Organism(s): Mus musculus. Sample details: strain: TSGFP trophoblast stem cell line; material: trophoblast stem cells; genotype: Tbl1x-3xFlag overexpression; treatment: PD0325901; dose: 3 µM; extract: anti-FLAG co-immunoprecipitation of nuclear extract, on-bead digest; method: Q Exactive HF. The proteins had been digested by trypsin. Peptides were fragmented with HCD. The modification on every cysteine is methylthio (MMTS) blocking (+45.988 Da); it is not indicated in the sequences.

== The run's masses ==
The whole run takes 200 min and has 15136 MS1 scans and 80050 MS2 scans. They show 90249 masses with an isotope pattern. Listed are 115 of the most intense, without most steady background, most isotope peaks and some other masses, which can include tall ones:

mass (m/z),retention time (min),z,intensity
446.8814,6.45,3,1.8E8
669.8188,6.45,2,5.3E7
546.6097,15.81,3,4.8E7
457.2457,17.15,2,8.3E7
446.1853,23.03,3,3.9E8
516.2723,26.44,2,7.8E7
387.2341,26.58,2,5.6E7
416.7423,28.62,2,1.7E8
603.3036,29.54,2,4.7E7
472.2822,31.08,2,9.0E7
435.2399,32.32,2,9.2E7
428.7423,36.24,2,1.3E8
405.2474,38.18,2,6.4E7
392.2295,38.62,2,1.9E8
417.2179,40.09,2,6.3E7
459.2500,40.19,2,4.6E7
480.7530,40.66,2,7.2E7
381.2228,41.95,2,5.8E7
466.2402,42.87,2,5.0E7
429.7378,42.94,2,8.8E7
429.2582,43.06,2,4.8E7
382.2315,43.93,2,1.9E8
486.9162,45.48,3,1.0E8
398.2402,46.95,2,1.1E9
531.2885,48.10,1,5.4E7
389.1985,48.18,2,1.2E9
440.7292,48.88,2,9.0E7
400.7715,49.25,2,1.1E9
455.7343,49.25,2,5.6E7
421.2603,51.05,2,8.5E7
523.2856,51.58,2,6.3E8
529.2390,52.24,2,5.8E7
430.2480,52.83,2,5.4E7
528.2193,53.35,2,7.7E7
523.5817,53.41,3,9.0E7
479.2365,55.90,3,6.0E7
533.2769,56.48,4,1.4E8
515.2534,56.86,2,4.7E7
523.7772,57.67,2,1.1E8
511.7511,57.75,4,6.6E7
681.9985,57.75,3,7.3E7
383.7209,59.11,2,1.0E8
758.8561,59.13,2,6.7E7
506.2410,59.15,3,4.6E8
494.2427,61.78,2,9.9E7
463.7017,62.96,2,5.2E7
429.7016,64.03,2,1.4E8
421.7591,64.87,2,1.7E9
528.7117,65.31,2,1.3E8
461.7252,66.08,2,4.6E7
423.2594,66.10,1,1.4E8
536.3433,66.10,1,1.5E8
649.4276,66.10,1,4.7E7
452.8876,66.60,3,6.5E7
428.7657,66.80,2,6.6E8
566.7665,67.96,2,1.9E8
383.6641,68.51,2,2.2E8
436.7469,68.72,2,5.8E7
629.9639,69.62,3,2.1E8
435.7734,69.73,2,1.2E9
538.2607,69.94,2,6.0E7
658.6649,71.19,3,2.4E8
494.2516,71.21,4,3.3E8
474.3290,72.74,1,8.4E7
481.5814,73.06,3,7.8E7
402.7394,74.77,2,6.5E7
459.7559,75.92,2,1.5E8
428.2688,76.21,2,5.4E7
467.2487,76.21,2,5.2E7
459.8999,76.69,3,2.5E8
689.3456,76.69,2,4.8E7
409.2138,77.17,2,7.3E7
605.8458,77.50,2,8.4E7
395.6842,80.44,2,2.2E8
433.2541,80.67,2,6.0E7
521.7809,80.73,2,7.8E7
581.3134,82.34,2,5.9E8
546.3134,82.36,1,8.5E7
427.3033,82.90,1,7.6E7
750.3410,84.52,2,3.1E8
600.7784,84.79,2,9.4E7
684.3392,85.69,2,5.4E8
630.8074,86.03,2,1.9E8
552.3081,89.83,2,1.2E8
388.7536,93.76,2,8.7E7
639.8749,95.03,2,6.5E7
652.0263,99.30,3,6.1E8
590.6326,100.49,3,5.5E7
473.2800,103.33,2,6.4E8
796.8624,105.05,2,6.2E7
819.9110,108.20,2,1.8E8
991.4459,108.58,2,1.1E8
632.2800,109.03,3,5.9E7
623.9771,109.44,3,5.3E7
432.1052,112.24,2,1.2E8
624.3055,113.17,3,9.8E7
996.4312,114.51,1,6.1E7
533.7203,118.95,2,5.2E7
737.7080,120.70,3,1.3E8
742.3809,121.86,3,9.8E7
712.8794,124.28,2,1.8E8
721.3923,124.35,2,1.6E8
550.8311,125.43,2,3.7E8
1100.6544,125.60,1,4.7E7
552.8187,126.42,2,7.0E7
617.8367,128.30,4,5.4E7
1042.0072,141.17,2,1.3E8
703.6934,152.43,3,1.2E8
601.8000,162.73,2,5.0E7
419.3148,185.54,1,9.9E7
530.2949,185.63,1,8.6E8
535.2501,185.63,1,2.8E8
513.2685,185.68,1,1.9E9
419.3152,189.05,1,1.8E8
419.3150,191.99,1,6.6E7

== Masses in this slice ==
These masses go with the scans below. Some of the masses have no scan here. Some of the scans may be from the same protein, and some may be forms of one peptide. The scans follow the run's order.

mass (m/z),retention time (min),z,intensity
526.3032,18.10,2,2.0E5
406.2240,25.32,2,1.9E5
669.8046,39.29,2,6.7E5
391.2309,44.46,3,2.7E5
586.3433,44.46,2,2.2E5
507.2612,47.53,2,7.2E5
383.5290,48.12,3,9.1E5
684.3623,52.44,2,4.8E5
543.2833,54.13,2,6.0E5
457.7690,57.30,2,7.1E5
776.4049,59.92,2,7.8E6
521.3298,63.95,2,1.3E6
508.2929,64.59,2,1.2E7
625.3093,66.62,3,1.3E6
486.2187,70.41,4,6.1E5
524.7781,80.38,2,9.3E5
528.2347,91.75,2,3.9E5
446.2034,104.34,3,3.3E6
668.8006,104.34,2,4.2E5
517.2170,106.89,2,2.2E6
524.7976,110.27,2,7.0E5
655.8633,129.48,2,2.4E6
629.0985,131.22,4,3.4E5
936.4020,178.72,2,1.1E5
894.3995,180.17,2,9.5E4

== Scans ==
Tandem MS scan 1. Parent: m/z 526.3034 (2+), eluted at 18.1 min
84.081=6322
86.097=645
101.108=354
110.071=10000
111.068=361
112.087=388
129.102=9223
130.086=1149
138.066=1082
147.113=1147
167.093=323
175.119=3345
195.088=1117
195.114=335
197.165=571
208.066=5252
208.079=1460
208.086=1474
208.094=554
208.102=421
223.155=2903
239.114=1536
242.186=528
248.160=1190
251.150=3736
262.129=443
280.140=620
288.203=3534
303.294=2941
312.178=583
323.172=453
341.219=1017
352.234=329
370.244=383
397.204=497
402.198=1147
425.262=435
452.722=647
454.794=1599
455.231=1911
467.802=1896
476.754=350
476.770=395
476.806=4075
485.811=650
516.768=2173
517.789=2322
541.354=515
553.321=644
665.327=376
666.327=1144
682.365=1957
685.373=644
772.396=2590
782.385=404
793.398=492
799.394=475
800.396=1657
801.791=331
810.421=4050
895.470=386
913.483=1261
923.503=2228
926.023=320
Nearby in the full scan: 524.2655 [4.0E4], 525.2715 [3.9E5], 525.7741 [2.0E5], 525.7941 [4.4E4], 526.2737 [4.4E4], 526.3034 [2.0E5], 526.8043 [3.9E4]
Interpreted peaks: 175.119 -> y1 | 312.178 -> y2 | 425.262 -> y3 | 553.321 -> y4 | 682.365 -> y5 | 810.421 -> y6 | 923.503 -> y7 | 242.186 -> b2 | 370.244 -> b3 | 793.398 -> y6-NH3 | 397.204 -> y6-NH3^2 | 352.234 -> b3-H2O | 101.108 -> a1 | 517.789 -> parent-NH3^2 | 84.081 -> imm K-NH3 | 86.097 -> imm L/I | 110.071 -> imm H | 112.087 -> imm R-NH3
Proposed sequence: KLQEQIHR - 0.99
Source protein: Zinc finger, C3H1-type containing (Zfc3h1, B2RT41)

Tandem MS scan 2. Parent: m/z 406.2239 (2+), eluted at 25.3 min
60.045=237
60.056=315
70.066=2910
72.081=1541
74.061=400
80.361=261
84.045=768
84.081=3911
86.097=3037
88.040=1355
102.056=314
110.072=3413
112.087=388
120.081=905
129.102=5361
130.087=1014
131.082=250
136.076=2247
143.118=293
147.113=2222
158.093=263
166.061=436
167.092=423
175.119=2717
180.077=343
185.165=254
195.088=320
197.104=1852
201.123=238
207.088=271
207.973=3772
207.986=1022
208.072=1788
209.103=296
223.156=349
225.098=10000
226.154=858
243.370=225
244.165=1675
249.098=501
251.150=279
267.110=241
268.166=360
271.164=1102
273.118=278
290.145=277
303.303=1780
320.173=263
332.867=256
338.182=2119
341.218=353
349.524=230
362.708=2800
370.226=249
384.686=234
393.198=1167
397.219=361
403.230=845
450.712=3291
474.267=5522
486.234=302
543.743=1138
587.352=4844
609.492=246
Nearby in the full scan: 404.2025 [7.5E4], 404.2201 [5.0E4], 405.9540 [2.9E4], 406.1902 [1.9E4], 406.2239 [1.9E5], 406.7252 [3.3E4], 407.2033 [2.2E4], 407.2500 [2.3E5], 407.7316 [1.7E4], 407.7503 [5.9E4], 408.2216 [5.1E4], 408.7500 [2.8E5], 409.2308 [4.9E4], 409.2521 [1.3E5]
Interpreted peaks: 175.119 -> y1 | 290.145 -> y2 | 403.230 -> y3 | 474.267 -> y4 | 587.352 -> y5 | 362.708 -> y6^2 | 225.098 -> b2 | 338.182 -> b3 | 158.093 -> y1-NH3 | 273.118 -> y2-NH3 | 207.088 -> b2-H2O | 320.173 -> b3-H2O | 60.045 -> a1 | 197.104 -> a2 | 397.219 -> parent-H2O^2 | 223.156 -> internal HI-CO | 251.150 -> internal HI | 86.097 -> imm L/I | 88.040 -> imm D | 110.072 -> imm H | 112.087 -> imm R-NH3
Proposed sequence: SHIALDR - 0.99
Source protein: Zinc finger, C3H1-type containing (Zfc3h1, B2RT41)

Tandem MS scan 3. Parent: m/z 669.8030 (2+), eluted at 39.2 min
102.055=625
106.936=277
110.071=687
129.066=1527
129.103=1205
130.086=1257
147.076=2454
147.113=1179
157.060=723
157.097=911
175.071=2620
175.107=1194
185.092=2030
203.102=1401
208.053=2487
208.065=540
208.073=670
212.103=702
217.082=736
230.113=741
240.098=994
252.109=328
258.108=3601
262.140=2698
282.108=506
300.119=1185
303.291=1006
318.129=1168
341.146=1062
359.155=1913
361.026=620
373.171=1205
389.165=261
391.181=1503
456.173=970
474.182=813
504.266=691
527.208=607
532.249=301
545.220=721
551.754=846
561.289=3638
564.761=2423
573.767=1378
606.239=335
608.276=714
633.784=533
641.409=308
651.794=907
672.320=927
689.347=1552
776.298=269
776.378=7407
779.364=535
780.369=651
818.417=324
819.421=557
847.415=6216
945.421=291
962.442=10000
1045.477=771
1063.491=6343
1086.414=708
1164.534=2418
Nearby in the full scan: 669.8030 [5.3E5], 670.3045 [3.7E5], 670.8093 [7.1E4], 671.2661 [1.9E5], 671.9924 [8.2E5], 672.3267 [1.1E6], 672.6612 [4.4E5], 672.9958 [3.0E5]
Interpreted peaks: 147.113 -> y1 | 262.140 -> y2 | 391.181 -> y3 | 504.266 -> y4 | 561.289 -> y5 | 689.347 -> y6 | 776.378 -> y7 | 847.415 -> y8 | 962.442 -> y9 | 1063.491 -> y10 | 532.249 -> y10^2 | 1164.534 -> y11 | 175.071 -> b2 | 129.103 -> y1-H2O | 130.086 -> y1-NH3 | 373.171 -> y3-H2O | 672.320 -> y6-NH3 | 945.421 -> y9-NH3 | 1045.477 -> y10-H2O | 573.767 -> y11-H2O^2 | 157.060 -> b2-H2O | 258.108 -> b3-H2O | 359.155 -> b4-H2O | 474.182 -> b5-H2O | 545.220 -> b6-H2O | 147.076 -> a2 | 175.107 -> internal TT-CO | 185.092 -> internal TT-H2O | 203.102 -> internal TT | 217.082 -> internal TD | 300.119 -> internal TTD-H2O | 318.129 -> internal TTD | 389.165 -> internal TTDA | 102.055 -> imm E
Proposed sequence: SSTTDASQGLEDK - 0.99
Source protein: Zinc finger, C3H1-type containing (Zfc3h1, B2RT41)

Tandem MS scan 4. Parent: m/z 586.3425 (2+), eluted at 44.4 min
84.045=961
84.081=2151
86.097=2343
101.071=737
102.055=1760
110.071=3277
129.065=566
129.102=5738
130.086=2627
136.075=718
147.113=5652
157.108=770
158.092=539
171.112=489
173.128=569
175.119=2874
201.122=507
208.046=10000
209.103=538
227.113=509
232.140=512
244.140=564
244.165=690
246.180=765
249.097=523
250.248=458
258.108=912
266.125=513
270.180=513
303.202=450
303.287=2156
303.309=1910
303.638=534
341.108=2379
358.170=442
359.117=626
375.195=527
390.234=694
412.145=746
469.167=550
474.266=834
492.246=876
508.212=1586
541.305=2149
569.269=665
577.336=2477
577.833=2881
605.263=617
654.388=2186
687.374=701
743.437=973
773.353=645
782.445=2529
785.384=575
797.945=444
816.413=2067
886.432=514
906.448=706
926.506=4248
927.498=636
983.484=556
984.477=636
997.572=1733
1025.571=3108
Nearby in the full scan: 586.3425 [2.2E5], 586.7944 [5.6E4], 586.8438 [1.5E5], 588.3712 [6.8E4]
Interpreted peaks: 147.113 -> y1 | 246.180 -> y2 | 303.202 -> y3 | 390.234 -> y4 | 244.140 -> b2 | 541.305 -> b5 | 654.388 -> b6 | 782.445 -> b7 | 926.506 -> b9 | 1025.571 -> b10 | 129.102 -> y1-H2O | 130.086 -> y1-NH3 | 997.572 -> y10-H2O | 227.113 -> b2-NH3 | 577.336 -> parent-H2O^2 | 577.833 -> parent-NH3^2 | 84.045 -> imm Q-NH3 | 84.081 -> imm K-NH3 | 86.097 -> imm L/I | 101.071 -> imm Q
Proposed sequence: RSPSLLQSGVK - 0.99
Source protein: Myb-binding protein 1A (Mybbp1a, Q7TPV4)

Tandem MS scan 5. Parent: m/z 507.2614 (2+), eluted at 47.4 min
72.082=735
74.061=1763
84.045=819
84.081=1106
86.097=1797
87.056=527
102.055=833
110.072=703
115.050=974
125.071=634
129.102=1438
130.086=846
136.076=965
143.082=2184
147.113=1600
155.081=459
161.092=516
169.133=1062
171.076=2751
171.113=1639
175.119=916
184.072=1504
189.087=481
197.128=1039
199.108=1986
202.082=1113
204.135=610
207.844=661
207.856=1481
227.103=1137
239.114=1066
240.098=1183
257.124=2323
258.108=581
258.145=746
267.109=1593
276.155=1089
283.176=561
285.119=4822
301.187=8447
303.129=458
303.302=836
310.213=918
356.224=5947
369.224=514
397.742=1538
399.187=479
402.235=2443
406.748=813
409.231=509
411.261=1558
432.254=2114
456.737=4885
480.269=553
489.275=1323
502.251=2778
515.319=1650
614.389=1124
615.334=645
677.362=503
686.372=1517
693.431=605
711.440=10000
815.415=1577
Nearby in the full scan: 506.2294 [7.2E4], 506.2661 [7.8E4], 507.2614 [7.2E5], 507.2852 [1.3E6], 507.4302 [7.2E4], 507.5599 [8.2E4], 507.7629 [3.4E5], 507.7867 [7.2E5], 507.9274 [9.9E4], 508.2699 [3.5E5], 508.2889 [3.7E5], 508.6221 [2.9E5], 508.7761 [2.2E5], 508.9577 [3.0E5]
Interpreted peaks: 147.113 -> y1 | 276.155 -> y2 | 502.251 -> y4 | 615.334 -> y5 | 686.372 -> y6 | 815.415 -> y7 | 456.737 -> y8^2 | 199.108 -> b2 | 399.187 -> b4 | 129.102 -> y1-H2O | 130.086 -> y1-NH3 | 258.145 -> y2-H2O | 74.061 -> a1 | 171.113 -> a2 | 84.045 -> imm E-H2O | 84.081 -> imm K-NH3 | 86.097 -> imm L/I | 102.055 -> imm E
Proposed sequence: TPEALPEEK - 0.99
Source protein: Zinc finger, C3H1-type containing (Zfc3h1, B2RT41)

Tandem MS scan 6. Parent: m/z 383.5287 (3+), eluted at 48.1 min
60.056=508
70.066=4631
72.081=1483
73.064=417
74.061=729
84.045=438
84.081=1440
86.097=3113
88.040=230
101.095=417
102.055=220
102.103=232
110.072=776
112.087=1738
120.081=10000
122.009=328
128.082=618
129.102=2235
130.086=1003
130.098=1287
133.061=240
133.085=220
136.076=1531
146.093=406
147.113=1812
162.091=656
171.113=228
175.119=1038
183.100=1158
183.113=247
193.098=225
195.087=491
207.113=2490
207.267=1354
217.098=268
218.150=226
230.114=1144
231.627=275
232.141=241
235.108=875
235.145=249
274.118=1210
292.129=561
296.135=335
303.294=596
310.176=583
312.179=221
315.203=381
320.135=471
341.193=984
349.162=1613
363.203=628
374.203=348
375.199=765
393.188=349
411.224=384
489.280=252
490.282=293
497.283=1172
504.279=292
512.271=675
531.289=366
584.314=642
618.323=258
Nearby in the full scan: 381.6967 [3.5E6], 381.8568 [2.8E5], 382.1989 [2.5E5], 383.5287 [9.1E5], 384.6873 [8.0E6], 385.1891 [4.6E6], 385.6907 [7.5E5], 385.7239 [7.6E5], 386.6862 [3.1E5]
Interpreted peaks: 147.113 -> y1 | 74.061 -> y1^2 | 310.176 -> y2 | 411.224 -> y3 | 512.271 -> y4 | 195.087 -> b2 | 296.135 -> b3 | 393.188 -> b4 | 129.102 -> y1-H2O | 130.086 -> y1-NH3 | 70.066 -> imm P | 84.081 -> imm K-NH3 | 110.072 -> imm H | 120.081 -> imm F | 136.076 -> imm Y
Proposed sequence: GHTPPFTTYK - 0.99
Source protein: Zinc finger, C3H1-type containing (Zfc3h1, B2RT41)

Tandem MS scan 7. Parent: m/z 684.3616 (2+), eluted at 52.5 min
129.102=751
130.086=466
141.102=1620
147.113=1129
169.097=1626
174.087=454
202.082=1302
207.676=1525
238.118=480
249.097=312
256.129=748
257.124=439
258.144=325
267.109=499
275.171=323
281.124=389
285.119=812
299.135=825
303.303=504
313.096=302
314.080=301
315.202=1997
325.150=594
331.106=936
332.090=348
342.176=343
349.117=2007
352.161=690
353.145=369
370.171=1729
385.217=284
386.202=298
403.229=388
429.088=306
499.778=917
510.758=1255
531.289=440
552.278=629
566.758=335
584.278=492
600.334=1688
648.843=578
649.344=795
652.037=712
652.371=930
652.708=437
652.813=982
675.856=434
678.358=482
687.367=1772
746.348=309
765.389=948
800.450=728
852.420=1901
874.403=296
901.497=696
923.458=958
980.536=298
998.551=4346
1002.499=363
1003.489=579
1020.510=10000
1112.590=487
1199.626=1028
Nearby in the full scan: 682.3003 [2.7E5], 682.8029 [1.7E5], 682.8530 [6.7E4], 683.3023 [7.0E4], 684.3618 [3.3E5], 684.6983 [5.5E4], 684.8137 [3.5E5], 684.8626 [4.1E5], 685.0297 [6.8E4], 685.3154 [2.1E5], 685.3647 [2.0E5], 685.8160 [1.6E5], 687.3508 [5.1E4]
Interpreted peaks: 147.113 -> y1 | 315.202 -> y3 | 600.334 -> y6 | 687.367 -> y7 | 800.450 -> y8 | 901.497 -> y9 | 998.551 -> y10 | 499.778 -> y10^2 | 1112.590 -> y11 | 1199.626 -> y12 | 648.843 -> y13^2 | 169.097 -> b2 | 256.129 -> b3 | 370.171 -> b4 | 129.102 -> y1-H2O | 130.086 -> y1-NH3 | 980.536 -> y10-H2O | 238.118 -> b3-H2O | 352.161 -> b4-H2O | 353.145 -> b4-NH3 | 141.102 -> a2 | 342.176 -> a4 | 281.124 -> internal PSN-H2O | 299.135 -> internal PSN | 649.344 -> y13^2 13C
Proposed sequence: APSNPTLSPSTPAK - 0.99
Source protein: Myb-binding protein 1A (Mybbp1a, Q7TPV4)

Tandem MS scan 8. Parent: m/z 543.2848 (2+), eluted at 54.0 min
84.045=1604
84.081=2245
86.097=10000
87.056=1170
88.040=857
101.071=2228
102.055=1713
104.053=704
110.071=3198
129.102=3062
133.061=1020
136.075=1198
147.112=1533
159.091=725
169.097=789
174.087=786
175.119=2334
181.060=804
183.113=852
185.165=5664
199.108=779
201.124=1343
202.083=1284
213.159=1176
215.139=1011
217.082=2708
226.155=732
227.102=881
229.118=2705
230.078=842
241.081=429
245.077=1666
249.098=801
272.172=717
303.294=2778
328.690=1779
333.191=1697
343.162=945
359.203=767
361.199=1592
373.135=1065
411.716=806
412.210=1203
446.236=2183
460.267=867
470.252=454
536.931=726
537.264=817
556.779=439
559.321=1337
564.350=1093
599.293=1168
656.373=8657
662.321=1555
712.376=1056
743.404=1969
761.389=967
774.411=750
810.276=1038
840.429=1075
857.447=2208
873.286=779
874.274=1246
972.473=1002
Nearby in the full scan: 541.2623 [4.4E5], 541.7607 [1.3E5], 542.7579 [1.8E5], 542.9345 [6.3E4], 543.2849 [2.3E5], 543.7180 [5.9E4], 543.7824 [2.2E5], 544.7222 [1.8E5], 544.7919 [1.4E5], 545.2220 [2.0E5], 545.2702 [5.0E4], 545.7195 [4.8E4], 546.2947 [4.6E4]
Interpreted peaks: 175.119 -> y1 | 272.172 -> y2 | 359.203 -> y3 | 446.236 -> y4 | 559.321 -> y5 | 656.373 -> y6 | 328.690 -> y6^2 | 743.404 -> y7 | 857.447 -> y8 | 972.473 -> y9 | 229.118 -> b2 | 343.162 -> b3 | 840.429 -> y8-NH3 | 201.124 -> a2 | 86.097 -> imm L/I | 87.056 -> imm N | 88.040 -> imm D
Proposed sequence: LDNSPISSPR - 0.99
Source protein: Zinc finger, C3H1-type containing (Zfc3h1, B2RT41)
Likely co-fragmented peptide: DEQIEHWK [z=2] - 147.112 -> y1 | 245.077 -> b2 | 333.191 -> y2 | 373.135 -> b3 | 470.252 -> y3 | 599.293 -> y4 | 712.376 -> y5

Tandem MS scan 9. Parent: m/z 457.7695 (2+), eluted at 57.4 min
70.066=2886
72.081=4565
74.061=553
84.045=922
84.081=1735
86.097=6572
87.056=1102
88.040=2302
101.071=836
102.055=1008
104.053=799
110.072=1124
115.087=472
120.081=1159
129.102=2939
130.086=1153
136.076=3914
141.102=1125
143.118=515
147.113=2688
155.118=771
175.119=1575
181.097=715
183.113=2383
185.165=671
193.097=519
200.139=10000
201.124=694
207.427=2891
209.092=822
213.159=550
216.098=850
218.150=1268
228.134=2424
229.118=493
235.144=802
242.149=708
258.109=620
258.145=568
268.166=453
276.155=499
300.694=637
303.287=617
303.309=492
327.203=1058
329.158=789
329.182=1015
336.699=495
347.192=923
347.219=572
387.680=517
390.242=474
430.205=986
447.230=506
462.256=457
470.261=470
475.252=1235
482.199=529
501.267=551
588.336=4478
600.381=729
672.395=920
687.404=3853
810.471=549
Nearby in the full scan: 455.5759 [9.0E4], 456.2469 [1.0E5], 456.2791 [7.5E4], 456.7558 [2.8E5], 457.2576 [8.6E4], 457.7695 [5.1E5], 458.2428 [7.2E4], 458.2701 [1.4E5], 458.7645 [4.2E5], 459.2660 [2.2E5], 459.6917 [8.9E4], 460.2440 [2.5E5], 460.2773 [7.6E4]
Interpreted peaks: 147.113 -> y1 | 218.150 -> y2 | 347.192 -> y3 | 475.252 -> y4 | 588.336 -> y5 | 687.404 -> y6 | 228.134 -> b2 | 327.203 -> b3 | 129.102 -> y1-H2O | 130.086 -> y1-NH3 | 201.124 -> y2-NH3 | 329.182 -> y3-H2O | 87.056 -> a1 | 200.139 -> a2 | 185.165 -> internal LV-CO | 213.159 -> internal LV | 242.149 -> internal LQ | 258.109 -> internal QE | 470.261 -> internal VLQE | 72.081 -> imm V | 84.045 -> imm E-H2O | 84.081 -> imm K-NH3 | 86.097 -> imm L/I | 101.071 -> imm Q | 102.055 -> imm E
Proposed sequence: NLVLQEAK - 0.95
Source protein: Zinc finger, C3H1-type containing (Zfc3h1, B2RT41)

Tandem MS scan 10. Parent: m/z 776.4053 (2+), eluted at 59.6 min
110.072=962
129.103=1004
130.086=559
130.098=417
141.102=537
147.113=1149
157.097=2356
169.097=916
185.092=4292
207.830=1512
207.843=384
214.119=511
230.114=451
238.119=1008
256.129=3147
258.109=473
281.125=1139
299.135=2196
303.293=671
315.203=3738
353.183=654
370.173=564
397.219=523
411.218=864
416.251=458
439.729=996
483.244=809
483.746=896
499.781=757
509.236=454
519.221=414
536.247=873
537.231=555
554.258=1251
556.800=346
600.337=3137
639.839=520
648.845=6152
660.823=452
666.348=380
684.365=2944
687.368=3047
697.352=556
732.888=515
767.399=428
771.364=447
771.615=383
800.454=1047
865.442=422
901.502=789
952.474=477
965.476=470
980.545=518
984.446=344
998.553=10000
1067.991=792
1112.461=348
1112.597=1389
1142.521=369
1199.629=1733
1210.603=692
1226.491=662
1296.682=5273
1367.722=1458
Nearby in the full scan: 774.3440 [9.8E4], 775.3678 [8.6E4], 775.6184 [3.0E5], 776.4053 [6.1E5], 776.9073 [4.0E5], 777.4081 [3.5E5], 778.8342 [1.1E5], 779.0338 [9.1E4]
Relative to scan 7, the neutral mass is about 184.09 Da heavier. Shared peaks include scan 7's y7, y8, y9, y10, y10^2, y11, y12 and y13^2. Moved by the same mass: scan 7's b2 to 353.183 (b4 here), b4 to 554.258 (b6 here).
Interpreted peaks: 147.113 -> y1 | 315.203 -> y3 | 416.251 -> y4 | 600.337 -> y6 | 687.368 -> y7 | 800.454 -> y8 | 901.502 -> y9 | 998.553 -> y10 | 499.781 -> y10^2 | 1112.597 -> y11 | 556.800 -> y11^2 | 1199.629 -> y12 | 1296.682 -> y13 | 648.845 -> y13^2 | 1367.722 -> y14 | 684.365 -> y14^2 | 732.888 -> y15^2 | 185.092 -> b2 | 256.129 -> b3 | 353.183 -> b4 | 554.258 -> b6 | 865.442 -> b9 | 952.474 -> b10 | 129.103 -> y1-H2O | 130.086 -> y1-NH3 | 980.545 -> y10-H2O | 639.839 -> y13-H2O^2 | 238.119 -> b3-H2O | 536.247 -> b6-H2O | 537.231 -> b6-NH3 | 157.097 -> a2 | 767.399 -> parent-H2O^2 | 141.102 -> internal PA-CO | 169.097 -> internal PA | 281.125 -> internal PSN-H2O | 299.135 -> internal PSN | 370.173 -> internal APSN
Proposed sequence: SPAPSNPTLSPSTPAK - 0.99
Source protein: Myb-binding protein 1A (Mybbp1a, Q7TPV4)

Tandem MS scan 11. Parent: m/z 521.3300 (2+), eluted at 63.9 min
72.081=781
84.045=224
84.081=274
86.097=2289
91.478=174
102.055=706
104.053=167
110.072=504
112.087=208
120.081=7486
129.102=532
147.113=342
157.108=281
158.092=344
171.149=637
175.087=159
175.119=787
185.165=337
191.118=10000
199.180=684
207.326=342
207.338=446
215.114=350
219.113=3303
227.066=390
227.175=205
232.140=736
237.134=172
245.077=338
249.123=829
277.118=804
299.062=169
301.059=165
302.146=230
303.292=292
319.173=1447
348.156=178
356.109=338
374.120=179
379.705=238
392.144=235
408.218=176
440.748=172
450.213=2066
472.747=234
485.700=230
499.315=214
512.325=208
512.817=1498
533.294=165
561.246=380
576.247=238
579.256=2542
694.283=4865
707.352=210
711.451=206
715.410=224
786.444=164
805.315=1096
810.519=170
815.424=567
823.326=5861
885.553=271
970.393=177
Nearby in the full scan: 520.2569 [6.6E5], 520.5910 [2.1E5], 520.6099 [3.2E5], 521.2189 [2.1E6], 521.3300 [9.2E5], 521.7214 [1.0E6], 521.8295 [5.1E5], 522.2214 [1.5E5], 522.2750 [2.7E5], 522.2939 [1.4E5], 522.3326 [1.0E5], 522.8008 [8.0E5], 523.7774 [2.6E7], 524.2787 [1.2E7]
Interpreted peaks: 175.119 -> y1 | 232.140 -> y2 | 885.553 -> y9 | 711.451 -> b7 | 810.519 -> b8 | 157.108 -> y1-H2O | 158.092 -> y1-NH3 | 215.114 -> y2-NH3 | 512.325 -> parent-H2O^2 | 512.817 -> parent-NH3^2 | 72.081 -> imm V | 86.097 -> imm L/I | 112.087 -> imm R-NH3
Proposed sequence: RLITGLGVGR - 0.90
Source protein: Myb-binding protein 1A (Mybbp1a, Q7TPV4)
Likely co-fragmented peptide: AFEDEMSGR [z=2] - 219.113 -> b2 | 319.173 -> y3 | 348.156 -> b3 | 450.213 -> y4 | 579.256 -> y5 | 694.283 -> y6 | 823.326 -> y7 | 970.393 -> y8

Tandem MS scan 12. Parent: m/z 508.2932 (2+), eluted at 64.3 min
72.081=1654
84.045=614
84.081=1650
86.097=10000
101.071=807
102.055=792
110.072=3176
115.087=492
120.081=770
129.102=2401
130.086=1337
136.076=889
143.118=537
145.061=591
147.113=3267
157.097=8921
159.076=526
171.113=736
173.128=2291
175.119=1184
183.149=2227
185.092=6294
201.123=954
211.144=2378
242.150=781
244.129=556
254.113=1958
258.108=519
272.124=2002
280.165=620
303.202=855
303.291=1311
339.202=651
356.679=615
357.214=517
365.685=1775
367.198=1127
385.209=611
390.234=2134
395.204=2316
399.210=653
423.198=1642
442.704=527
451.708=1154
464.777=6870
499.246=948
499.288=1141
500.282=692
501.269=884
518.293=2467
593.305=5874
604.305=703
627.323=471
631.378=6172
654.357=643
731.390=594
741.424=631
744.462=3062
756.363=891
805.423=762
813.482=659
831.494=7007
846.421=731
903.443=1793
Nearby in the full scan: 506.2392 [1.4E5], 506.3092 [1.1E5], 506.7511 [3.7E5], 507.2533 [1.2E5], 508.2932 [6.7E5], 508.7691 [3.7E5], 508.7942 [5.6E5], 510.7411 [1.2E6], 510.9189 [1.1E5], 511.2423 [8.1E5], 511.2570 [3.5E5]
Compared with scan 4, this peptide measures about 156.10 Da lighter. Shared peaks include that scan's y1, y3 and y4. Moved by the same mass: scan 4's b5 to 385.209 (b4 here).
Interpreted peaks: 147.113 -> y1 | 303.202 -> y3 | 390.234 -> y4 | 518.293 -> y5 | 631.378 -> y6 | 744.462 -> y7 | 831.494 -> y8 | 464.777 -> y9^2 | 185.092 -> b2 | 272.124 -> b3 | 385.209 -> b4 | 129.102 -> y1-H2O | 130.086 -> y1-NH3 | 500.282 -> y5-H2O | 501.269 -> y5-NH3 | 813.482 -> y8-H2O | 254.113 -> b3-H2O | 367.198 -> b4-H2O | 157.097 -> a2 | 244.129 -> a3 | 357.214 -> a4 | 499.288 -> parent-H2O^2 | 145.061 -> internal SG | 173.128 -> internal SL-CO | 201.123 -> internal SL | 242.150 -> internal LQ | 72.081 -> imm V | 84.045 -> imm Q-NH3 | 84.081 -> imm K-NH3 | 86.097 -> imm L/I | 101.071 -> imm Q
Proposed sequence: SPSLLQSGVK - 0.99
Source protein: Myb-binding protein 1A (Mybbp1a, Q7TPV4)

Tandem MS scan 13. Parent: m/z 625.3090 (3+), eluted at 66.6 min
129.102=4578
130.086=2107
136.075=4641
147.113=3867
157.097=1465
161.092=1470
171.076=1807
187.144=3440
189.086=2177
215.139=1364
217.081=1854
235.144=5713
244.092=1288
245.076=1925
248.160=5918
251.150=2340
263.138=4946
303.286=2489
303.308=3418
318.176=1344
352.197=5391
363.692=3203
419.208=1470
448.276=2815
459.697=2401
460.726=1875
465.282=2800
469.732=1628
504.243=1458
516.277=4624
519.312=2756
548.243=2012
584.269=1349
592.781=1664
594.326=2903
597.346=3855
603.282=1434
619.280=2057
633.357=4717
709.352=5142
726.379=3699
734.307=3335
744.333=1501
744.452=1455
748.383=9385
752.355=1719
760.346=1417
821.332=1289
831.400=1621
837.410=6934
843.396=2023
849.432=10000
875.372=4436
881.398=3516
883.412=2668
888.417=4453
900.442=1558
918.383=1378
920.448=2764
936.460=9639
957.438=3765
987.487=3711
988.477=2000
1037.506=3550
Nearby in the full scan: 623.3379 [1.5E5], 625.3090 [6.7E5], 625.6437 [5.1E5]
Interpreted peaks: 147.113 -> y1 | 248.160 -> y2 | 448.276 -> y4 | 519.312 -> y5 | 633.357 -> y6 | 748.383 -> y7 | 849.432 -> y8 | 936.460 -> y9 | 1037.506 -> y10 | 215.139 -> b2 | 352.197 -> b3 | 465.282 -> b4 | 594.326 -> b5 | 709.352 -> b6 | 837.410 -> b7 | 419.208 -> b7^2 | 469.732 -> b8^2 | 129.102 -> y1-H2O | 130.086 -> y1-NH3 | 920.448 -> b8-H2O | 460.726 -> b8-H2O^2 | 504.243 -> b9-H2O^2 | 187.144 -> a2 | 161.092 -> internal TS-CO | 171.076 -> internal TS-H2O | 189.086 -> internal TS | 217.081 -> internal TD | 244.092 -> internal DQ | 245.076 -> internal ED | 251.150 -> internal LH
Proposed sequence: TLHLEDQTSTDNASITK - 0.99
Source protein: Zinc finger, C3H1-type containing (Zfc3h1, B2RT41)

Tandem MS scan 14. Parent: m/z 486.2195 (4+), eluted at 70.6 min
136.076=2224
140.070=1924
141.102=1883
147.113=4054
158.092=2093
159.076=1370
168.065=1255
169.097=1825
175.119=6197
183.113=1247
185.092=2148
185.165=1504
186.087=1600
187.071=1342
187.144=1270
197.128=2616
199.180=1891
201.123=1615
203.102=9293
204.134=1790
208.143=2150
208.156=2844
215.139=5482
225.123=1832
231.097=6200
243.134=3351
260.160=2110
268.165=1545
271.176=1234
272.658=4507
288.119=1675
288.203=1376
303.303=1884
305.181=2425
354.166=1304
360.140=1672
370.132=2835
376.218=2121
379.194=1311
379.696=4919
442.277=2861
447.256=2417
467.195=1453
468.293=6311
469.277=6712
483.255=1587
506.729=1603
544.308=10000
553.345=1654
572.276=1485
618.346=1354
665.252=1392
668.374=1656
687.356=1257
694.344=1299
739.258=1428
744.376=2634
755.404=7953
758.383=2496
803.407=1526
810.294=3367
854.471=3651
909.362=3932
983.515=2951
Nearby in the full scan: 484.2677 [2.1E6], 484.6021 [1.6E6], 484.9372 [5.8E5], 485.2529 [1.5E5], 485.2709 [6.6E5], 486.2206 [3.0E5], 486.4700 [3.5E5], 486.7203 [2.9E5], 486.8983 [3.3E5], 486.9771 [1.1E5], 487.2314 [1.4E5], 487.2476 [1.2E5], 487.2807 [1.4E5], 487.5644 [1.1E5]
Interpreted peaks: 147.113 -> y1 | 204.134 -> y2 | 305.181 -> y3 | 376.218 -> y4 | 447.256 -> y5 | 544.308 -> y6 | 272.658 -> y6^2 | 803.407 -> y9 | 186.087 -> b2 | 739.258 -> b7 | 810.294 -> b8 | 909.362 -> b9 | 158.092 -> a2 | 288.119 -> internal TEG
Proposed sequence: NAASQQDAVTEGAMPAATGK with an aluminium ion in place of three protons (+23.958 Da) (unlocalised) - 0.90
Source protein: Myb-binding protein 1A (Mybbp1a, Q7TPV4)

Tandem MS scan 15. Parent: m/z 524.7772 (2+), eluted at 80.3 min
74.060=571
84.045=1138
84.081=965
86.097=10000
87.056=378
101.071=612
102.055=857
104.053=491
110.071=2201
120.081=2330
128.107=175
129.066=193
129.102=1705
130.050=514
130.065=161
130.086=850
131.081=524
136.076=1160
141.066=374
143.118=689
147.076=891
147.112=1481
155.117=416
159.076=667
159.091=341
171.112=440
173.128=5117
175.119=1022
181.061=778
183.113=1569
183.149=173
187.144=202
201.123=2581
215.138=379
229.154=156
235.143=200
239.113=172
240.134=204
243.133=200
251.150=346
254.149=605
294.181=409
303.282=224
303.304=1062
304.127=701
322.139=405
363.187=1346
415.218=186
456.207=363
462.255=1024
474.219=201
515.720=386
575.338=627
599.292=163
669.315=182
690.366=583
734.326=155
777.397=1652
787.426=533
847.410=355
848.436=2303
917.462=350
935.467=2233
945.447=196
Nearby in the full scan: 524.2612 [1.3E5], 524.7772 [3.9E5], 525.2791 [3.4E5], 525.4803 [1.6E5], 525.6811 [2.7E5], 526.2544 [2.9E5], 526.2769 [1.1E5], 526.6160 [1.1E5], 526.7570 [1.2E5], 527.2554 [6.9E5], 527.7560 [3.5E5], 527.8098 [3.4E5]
Interpreted peaks: 147.112 -> y1 | 363.187 -> y3 | 462.255 -> y4 | 575.338 -> y5 | 690.366 -> y6 | 777.397 -> y7 | 848.436 -> y8 | 935.467 -> y9 | 201.123 -> b2 | 474.219 -> b5 | 129.102 -> y1-H2O | 130.086 -> y1-NH3 | 917.462 -> y9-H2O | 183.113 -> b2-H2O | 254.149 -> b3-H2O | 456.207 -> b5-H2O | 173.128 -> a2 | 131.081 -> internal SA-CO | 141.066 -> internal SA-H2O | 159.076 -> internal SA | 415.218 -> internal SDIV | 84.045 -> imm E-H2O | 84.081 -> imm K-NH3 | 86.097 -> imm L/I | 102.055 -> imm E
Proposed sequence: LSASDIVSEK - 0.99
Source protein: Zinc finger, C3H1-type containing (Zfc3h1, B2RT41)

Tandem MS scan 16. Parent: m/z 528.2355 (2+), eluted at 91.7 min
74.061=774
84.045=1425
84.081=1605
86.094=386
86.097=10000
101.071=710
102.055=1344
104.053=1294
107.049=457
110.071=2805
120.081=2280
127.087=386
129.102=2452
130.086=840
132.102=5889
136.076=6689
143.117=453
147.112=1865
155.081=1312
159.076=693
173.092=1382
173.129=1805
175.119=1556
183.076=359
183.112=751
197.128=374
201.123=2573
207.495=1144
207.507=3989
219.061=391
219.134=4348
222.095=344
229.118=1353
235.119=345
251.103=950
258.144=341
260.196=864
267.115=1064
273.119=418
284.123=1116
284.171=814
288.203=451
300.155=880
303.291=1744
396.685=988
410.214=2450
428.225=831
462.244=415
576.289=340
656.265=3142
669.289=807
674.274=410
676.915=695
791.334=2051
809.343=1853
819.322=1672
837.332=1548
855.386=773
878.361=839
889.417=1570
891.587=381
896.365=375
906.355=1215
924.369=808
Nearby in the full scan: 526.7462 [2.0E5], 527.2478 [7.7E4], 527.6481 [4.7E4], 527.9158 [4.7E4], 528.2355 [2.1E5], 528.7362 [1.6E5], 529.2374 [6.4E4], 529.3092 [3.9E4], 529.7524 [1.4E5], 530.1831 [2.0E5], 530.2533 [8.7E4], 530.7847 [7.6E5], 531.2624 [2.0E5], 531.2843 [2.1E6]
Interpreted peaks: 132.102 -> y1 | 219.134 -> y2 | 855.386 -> y7 | 428.225 -> b4 | 674.274 -> b6 | 837.332 -> b7 | 924.369 -> b8 | 201.123 -> y2-H2O | 183.076 -> b2-H2O | 410.214 -> b4-H2O | 656.265 -> b6-H2O | 819.322 -> b7-H2O | 906.355 -> b8-H2O | 102.055 -> a1 | 173.092 -> a2 | 809.343 -> a7 | 251.103 -> internal YS | 84.045 -> imm E-H2O | 86.097 -> imm L/I | 136.076 -> imm Y
Proposed sequence: EAARPCYSL - 0.99
Source protein: Myb-binding protein 1A (Mybbp1a, Q7TPV4)

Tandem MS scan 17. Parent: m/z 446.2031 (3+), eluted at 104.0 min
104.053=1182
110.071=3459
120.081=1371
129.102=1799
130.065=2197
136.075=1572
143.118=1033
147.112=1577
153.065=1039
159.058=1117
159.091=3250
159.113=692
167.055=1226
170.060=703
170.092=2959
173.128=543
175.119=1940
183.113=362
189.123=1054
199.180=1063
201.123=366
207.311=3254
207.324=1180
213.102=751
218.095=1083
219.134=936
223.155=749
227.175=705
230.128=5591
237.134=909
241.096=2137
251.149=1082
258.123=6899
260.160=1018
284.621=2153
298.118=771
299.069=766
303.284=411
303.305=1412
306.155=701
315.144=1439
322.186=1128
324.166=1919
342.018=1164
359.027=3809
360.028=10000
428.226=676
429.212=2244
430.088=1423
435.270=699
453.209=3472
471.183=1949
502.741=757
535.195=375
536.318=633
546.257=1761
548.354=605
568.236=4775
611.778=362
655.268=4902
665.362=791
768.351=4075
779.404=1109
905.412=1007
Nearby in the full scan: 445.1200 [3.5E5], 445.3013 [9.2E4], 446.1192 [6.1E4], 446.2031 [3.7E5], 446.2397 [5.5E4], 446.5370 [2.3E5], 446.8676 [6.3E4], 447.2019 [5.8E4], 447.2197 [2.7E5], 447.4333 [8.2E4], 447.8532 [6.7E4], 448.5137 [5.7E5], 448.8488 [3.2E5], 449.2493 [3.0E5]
Interpreted peaks: 175.119 -> y1 | 322.186 -> y2 | 471.183 -> y3 | 568.236 -> y4 | 284.621 -> y4^2 | 655.268 -> y5 | 768.351 -> y6 | 905.412 -> y7 | 453.209 -> y7^2 | 502.741 -> y8^2 | 546.257 -> y9^2 | 611.778 -> y10^2 | 218.095 -> a2 | 306.155 -> internal SVH-H2O | 324.166 -> internal SVH | 104.053 -> imm M | 110.071 -> imm H | 120.081 -> imm F
Proposed sequence: NMSVHLSPCFR - 0.99
Source protein: Small ribosomal subunit protein uS17 (Rps11, P62281)

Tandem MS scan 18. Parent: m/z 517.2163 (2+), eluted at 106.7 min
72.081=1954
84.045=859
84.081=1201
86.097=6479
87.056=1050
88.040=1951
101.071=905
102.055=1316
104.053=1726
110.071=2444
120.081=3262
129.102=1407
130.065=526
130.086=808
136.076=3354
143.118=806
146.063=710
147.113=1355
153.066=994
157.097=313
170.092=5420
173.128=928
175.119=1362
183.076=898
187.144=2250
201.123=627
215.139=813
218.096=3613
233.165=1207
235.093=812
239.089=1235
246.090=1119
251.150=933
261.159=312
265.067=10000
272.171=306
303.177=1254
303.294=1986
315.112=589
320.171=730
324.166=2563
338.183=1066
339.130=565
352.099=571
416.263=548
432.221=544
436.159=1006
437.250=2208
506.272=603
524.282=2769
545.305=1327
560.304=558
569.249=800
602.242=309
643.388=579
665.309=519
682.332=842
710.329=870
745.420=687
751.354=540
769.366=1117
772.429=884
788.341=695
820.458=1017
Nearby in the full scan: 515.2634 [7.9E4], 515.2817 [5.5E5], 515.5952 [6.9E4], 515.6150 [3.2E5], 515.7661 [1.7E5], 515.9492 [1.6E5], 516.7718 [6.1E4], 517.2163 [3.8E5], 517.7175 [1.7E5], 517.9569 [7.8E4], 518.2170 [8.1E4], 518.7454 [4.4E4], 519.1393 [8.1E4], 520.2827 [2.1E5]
Against scan 17, the neutral mass is about 303.17 Da lighter. Shifted by that mass: scan 17's y4 to 265.067 (y2 here), y5 to 352.099 (y3 here), y7 to 602.242 (y5 here).
Interpreted peaks: 265.067 -> y2 | 352.099 -> y3 | 602.242 -> y5 | 788.341 -> y7 | 246.090 -> b2 | 569.249 -> b5 | 682.332 -> b6 | 769.366 -> b7 | 315.112 -> b3-H2O | 665.309 -> b6-NH3 | 751.354 -> b7-H2O | 87.056 -> a1 | 218.096 -> a2 | 320.171 -> internal HLS-H2O | 324.166 -> internal SVH | 338.183 -> internal HLS | 437.250 -> internal SVHL | 72.081 -> imm V | 86.097 -> imm L/I | 104.053 -> imm M | 110.071 -> imm H
Proposed sequence: NMSVHLSPC - 0.98
Source protein: Small ribosomal subunit protein uS17 (Rps11, P62281)

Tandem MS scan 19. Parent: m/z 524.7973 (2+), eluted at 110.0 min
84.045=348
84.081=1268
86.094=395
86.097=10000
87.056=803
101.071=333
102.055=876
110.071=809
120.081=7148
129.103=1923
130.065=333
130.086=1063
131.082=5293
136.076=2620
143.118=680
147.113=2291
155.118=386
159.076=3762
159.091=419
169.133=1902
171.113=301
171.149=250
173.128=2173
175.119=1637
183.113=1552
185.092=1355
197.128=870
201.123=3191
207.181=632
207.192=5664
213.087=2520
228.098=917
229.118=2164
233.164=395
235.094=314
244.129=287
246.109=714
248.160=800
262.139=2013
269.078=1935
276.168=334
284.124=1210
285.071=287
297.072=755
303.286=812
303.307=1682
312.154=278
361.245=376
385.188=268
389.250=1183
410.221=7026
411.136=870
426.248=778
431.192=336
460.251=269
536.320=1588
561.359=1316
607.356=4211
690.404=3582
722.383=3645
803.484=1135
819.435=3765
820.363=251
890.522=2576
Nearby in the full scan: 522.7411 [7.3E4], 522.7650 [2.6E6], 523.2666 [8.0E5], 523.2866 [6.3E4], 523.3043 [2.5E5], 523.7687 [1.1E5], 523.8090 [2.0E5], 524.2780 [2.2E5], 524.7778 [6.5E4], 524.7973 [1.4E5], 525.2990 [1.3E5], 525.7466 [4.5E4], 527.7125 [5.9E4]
Interpreted peaks: 147.113 -> y1 | 248.160 -> y2 | 361.245 -> y3 | 561.359 -> y5 | 690.404 -> y6 | 803.484 -> y7 | 890.522 -> y8 | 159.076 -> b2 | 246.109 -> b3 | 129.103 -> y1-H2O | 130.086 -> y1-NH3 | 228.098 -> b3-H2O | 131.082 -> a2 | 84.045 -> imm E-H2O | 84.081 -> imm K-NH3 | 86.097 -> imm L/I | 102.055 -> imm E
Proposed sequence: SASLESLLTK - 0.99
Source protein: Myb-binding protein 1A (Mybbp1a, Q7TPV4)

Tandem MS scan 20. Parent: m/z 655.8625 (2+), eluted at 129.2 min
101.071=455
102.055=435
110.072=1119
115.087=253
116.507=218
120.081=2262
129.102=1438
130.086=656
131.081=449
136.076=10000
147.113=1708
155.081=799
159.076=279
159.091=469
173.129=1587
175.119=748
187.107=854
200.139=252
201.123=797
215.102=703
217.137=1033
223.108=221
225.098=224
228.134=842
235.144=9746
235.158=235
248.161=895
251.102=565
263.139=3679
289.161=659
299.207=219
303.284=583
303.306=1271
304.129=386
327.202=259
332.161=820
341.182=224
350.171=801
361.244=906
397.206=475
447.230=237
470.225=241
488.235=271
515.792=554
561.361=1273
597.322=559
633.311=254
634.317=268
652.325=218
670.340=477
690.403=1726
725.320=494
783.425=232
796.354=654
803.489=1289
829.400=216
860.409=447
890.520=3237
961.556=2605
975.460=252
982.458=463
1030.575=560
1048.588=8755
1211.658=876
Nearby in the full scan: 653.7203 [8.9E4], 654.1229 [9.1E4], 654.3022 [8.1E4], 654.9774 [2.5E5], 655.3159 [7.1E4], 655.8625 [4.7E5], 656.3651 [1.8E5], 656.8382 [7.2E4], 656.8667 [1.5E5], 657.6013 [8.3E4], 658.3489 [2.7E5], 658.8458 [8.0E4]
Relative to scan 19, the neutral mass is about 262.13 Da heavier. The peaks in common include that scan's y1, y2, y3, y5, y6, y7 and y8.
Interpreted peaks: 147.113 -> y1 | 248.161 -> y2 | 361.244 -> y3 | 561.361 -> y5 | 690.403 -> y6 | 803.489 -> y7 | 890.520 -> y8 | 961.556 -> y9 | 1048.588 -> y10 | 1211.658 -> y11 | 263.139 -> b2 | 350.171 -> b3 | 129.102 -> y1-H2O | 130.086 -> y1-NH3 | 1030.575 -> y10-H2O | 515.792 -> y10-H2O^2 | 597.322 -> y11-H2O^2 | 332.161 -> b3-H2O | 235.144 -> a2 | 131.081 -> internal SA-CO | 159.076 -> internal SA | 173.129 -> internal SL-CO | 201.123 -> internal SL | 223.108 -> internal YS-CO | 251.102 -> internal YS | 102.055 -> imm E | 136.076 -> imm Y
Proposed sequence: VYSASLESLLTK - 0.99
Source protein: Myb-binding protein 1A (Mybbp1a, Q7TPV4)

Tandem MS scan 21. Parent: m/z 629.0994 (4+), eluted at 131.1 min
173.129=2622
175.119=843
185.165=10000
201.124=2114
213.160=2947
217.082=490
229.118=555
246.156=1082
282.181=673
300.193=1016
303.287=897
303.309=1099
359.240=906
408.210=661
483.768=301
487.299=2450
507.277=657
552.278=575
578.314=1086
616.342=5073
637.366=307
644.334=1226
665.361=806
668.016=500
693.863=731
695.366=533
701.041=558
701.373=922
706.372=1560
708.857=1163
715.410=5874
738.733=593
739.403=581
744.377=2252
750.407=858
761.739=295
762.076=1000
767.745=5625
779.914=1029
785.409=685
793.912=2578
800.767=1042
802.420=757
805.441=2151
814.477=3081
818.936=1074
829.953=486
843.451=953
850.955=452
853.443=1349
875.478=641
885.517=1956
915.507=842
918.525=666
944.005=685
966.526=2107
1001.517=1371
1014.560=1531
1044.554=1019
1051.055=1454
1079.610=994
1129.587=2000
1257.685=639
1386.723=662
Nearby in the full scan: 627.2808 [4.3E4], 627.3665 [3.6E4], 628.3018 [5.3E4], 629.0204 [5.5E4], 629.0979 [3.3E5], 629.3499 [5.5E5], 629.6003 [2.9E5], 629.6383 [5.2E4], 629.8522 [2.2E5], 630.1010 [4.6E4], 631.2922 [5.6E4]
Interpreted peaks: 175.119 -> y1 | 246.156 -> y2 | 359.240 -> y3 | 487.299 -> y4 | 616.342 -> y5 | 715.410 -> y6 | 814.477 -> y7 | 885.517 -> y8 | 1129.587 -> y10 | 1257.685 -> y11 | 1386.723 -> y12 | 693.863 -> y12^2 | 818.936 -> y14^2 | 875.478 -> y15^2 | 944.005 -> y16^2 | 1001.517 -> y17^2 | 668.016 -> y17^3 | 1051.055 -> y18^2 | 701.041 -> y18^3 | 738.733 -> y19^3 | 767.745 -> y20^3 | 800.767 -> y21^3 | 213.160 -> b2 | 300.193 -> b3 | 750.407 -> b13^2 | 282.181 -> b3-H2O | 185.165 -> a2 | 173.129 -> internal SL-CO | 201.124 -> internal SL | 229.118 -> internal VE | 701.373 -> y18^3 13C
Proposed sequence: LVSLVDHLHLEKDEAVVEQIAR - 0.99
Source protein: Myb-binding protein 1A (Mybbp1a, Q7TPV4)
Likely co-fragmented peptide: KPAGPSVSELIVQAVSSSK [z=3] - 408.210 -> y4 | 507.277 -> y5 | 578.314 -> y6 | 637.366 -> b7 | 706.372 -> y7 | 805.441 -> y8 | 853.443 -> b9 | 918.525 -> y9 | 966.526 -> b10 | 1079.610 -> b11

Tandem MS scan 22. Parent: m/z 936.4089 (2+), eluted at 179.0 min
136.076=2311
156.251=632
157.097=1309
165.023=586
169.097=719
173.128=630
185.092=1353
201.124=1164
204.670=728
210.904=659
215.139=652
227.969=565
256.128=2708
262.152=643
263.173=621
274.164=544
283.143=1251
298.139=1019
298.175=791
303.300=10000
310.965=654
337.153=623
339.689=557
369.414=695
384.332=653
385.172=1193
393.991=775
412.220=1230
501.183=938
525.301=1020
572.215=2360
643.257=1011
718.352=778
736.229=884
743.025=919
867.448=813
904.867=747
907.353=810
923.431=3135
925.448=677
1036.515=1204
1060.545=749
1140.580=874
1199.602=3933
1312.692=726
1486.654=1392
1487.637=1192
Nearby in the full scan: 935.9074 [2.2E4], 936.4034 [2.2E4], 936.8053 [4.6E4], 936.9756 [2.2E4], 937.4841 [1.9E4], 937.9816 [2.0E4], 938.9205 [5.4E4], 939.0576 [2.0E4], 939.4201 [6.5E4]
Interpreted peaks: 923.431 -> y8 | 1036.515 -> y9 | 1486.654 -> y13 | 185.092 -> b2 | 256.128 -> b3 | 385.172 -> b4 | 736.229 -> b7 | 157.097 -> a2 | 298.139 -> internal PAE
Proposed sequence: SPAESCDVLGDIQTCIK at M+1 - 0.90
Source protein: Myb-binding protein 1A (Mybbp1a, Q7TPV4)

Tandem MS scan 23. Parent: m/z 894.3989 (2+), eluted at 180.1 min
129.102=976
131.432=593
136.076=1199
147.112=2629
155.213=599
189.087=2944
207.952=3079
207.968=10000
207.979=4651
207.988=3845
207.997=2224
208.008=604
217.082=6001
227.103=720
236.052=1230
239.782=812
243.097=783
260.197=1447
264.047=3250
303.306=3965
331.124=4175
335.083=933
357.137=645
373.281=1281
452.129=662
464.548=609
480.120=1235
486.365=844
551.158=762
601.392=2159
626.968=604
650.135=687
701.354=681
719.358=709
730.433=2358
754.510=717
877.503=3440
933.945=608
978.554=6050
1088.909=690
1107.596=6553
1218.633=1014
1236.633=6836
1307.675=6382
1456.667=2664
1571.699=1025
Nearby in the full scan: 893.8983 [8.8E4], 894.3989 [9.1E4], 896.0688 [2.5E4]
Interpreted peaks: 147.112 -> y1 | 260.197 -> y2 | 373.281 -> y3 | 486.365 -> y4 | 601.392 -> y5 | 730.433 -> y6 | 877.503 -> y7 | 978.554 -> y8 | 1107.596 -> y9 | 1236.633 -> y10 | 1307.675 -> y11 | 1456.667 -> y12 | 217.082 -> b2 | 331.124 -> b3 | 480.120 -> b4 | 551.158 -> b5 | 129.102 -> y1-H2O | 1218.633 -> y10-H2O | 189.087 -> a2 | 452.129 -> a4 | 236.052 -> internal NC-CO | 264.047 -> internal NC | 335.083 -> internal NCA
Proposed sequence: SENCAEETFEDLLLK at M+1 - 0.99
Source protein: Zinc finger, C3H1-type containing (Zfc3h1, B2RT41)

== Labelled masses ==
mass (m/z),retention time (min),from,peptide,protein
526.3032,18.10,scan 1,KLQEQIHR,Zfc3h1
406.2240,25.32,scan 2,SHIALDR,Zfc3h1
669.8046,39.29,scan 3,SSTTDASQGLEDK,Zfc3h1
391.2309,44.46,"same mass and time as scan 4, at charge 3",RSPSLLQSGVK,Mybbp1a
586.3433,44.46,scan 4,RSPSLLQSGVK,Mybbp1a
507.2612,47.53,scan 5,TPEALPEEK,Zfc3h1
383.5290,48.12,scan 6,GHTPPFTTYK,Zfc3h1
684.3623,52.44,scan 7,APSNPTLSPSTPAK,Mybbp1a
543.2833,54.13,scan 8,LDNSPISSPR,Zfc3h1
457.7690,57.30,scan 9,NLVLQEAK,Zfc3h1
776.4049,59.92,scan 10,SPAPSNPTLSPSTPAK,Mybbp1a
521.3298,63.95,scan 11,RLITGLGVGR,Mybbp1a
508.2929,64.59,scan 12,SPSLLQSGVK,Mybbp1a
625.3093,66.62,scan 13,TLHLEDQTSTDNASITK,Zfc3h1
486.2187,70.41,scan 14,"NAASQQDAVTEGAMPAATGK plus an aluminium ion in place of three protons (+23.958 Da), site not determined",Mybbp1a
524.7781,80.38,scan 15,LSASDIVSEK,Zfc3h1
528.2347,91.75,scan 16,EAARPCYSL,Mybbp1a
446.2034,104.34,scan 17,NMSVHLSPCFR,Rps11
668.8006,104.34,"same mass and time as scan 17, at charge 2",NMSVHLSPCFR,Rps11
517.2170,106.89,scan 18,NMSVHLSPC,Rps11
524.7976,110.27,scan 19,SASLESLLTK,Mybbp1a
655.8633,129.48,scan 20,VYSASLESLLTK,Mybbp1a
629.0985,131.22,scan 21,LVSLVDHLHLEKDEAVVEQIAR,Mybbp1a
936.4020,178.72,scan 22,SPAESCDVLGDIQTCIK at M+1,Mybbp1a
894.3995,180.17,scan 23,SENCAEETFEDLLLK at M+1,Zfc3h1

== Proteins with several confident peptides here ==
- Scans 1, 2, 3, 5, 6, 8, 9, 13, 15 and 23: 10 peptides of Zinc finger, C3H1-type containing (Zfc3h1, B2RT41). These scans cover residues 137-143, 221-235, 267-283, 335-347, 355-364, 769-777, 852-859, 894-901, 949-958 and 1277-1286 of its 1992 residues.
- Scans 4, 7, 10, 11, 12, 14, 16, 19, 20, 21 and 22: 11 peptides of Myb-binding protein 1A (Mybbp1a, Q7TPV4). These scans cover residues 74-92, 454-475, 607-623, 972-983, 1195-1214, 1244-1259 and 1322-1332 of its 1344 residues.
- Scans 17 and 18: 2 peptides of Small ribosomal subunit protein uS17 (Rps11, P62281). These scans cover residues 108-118 of its 158 residues.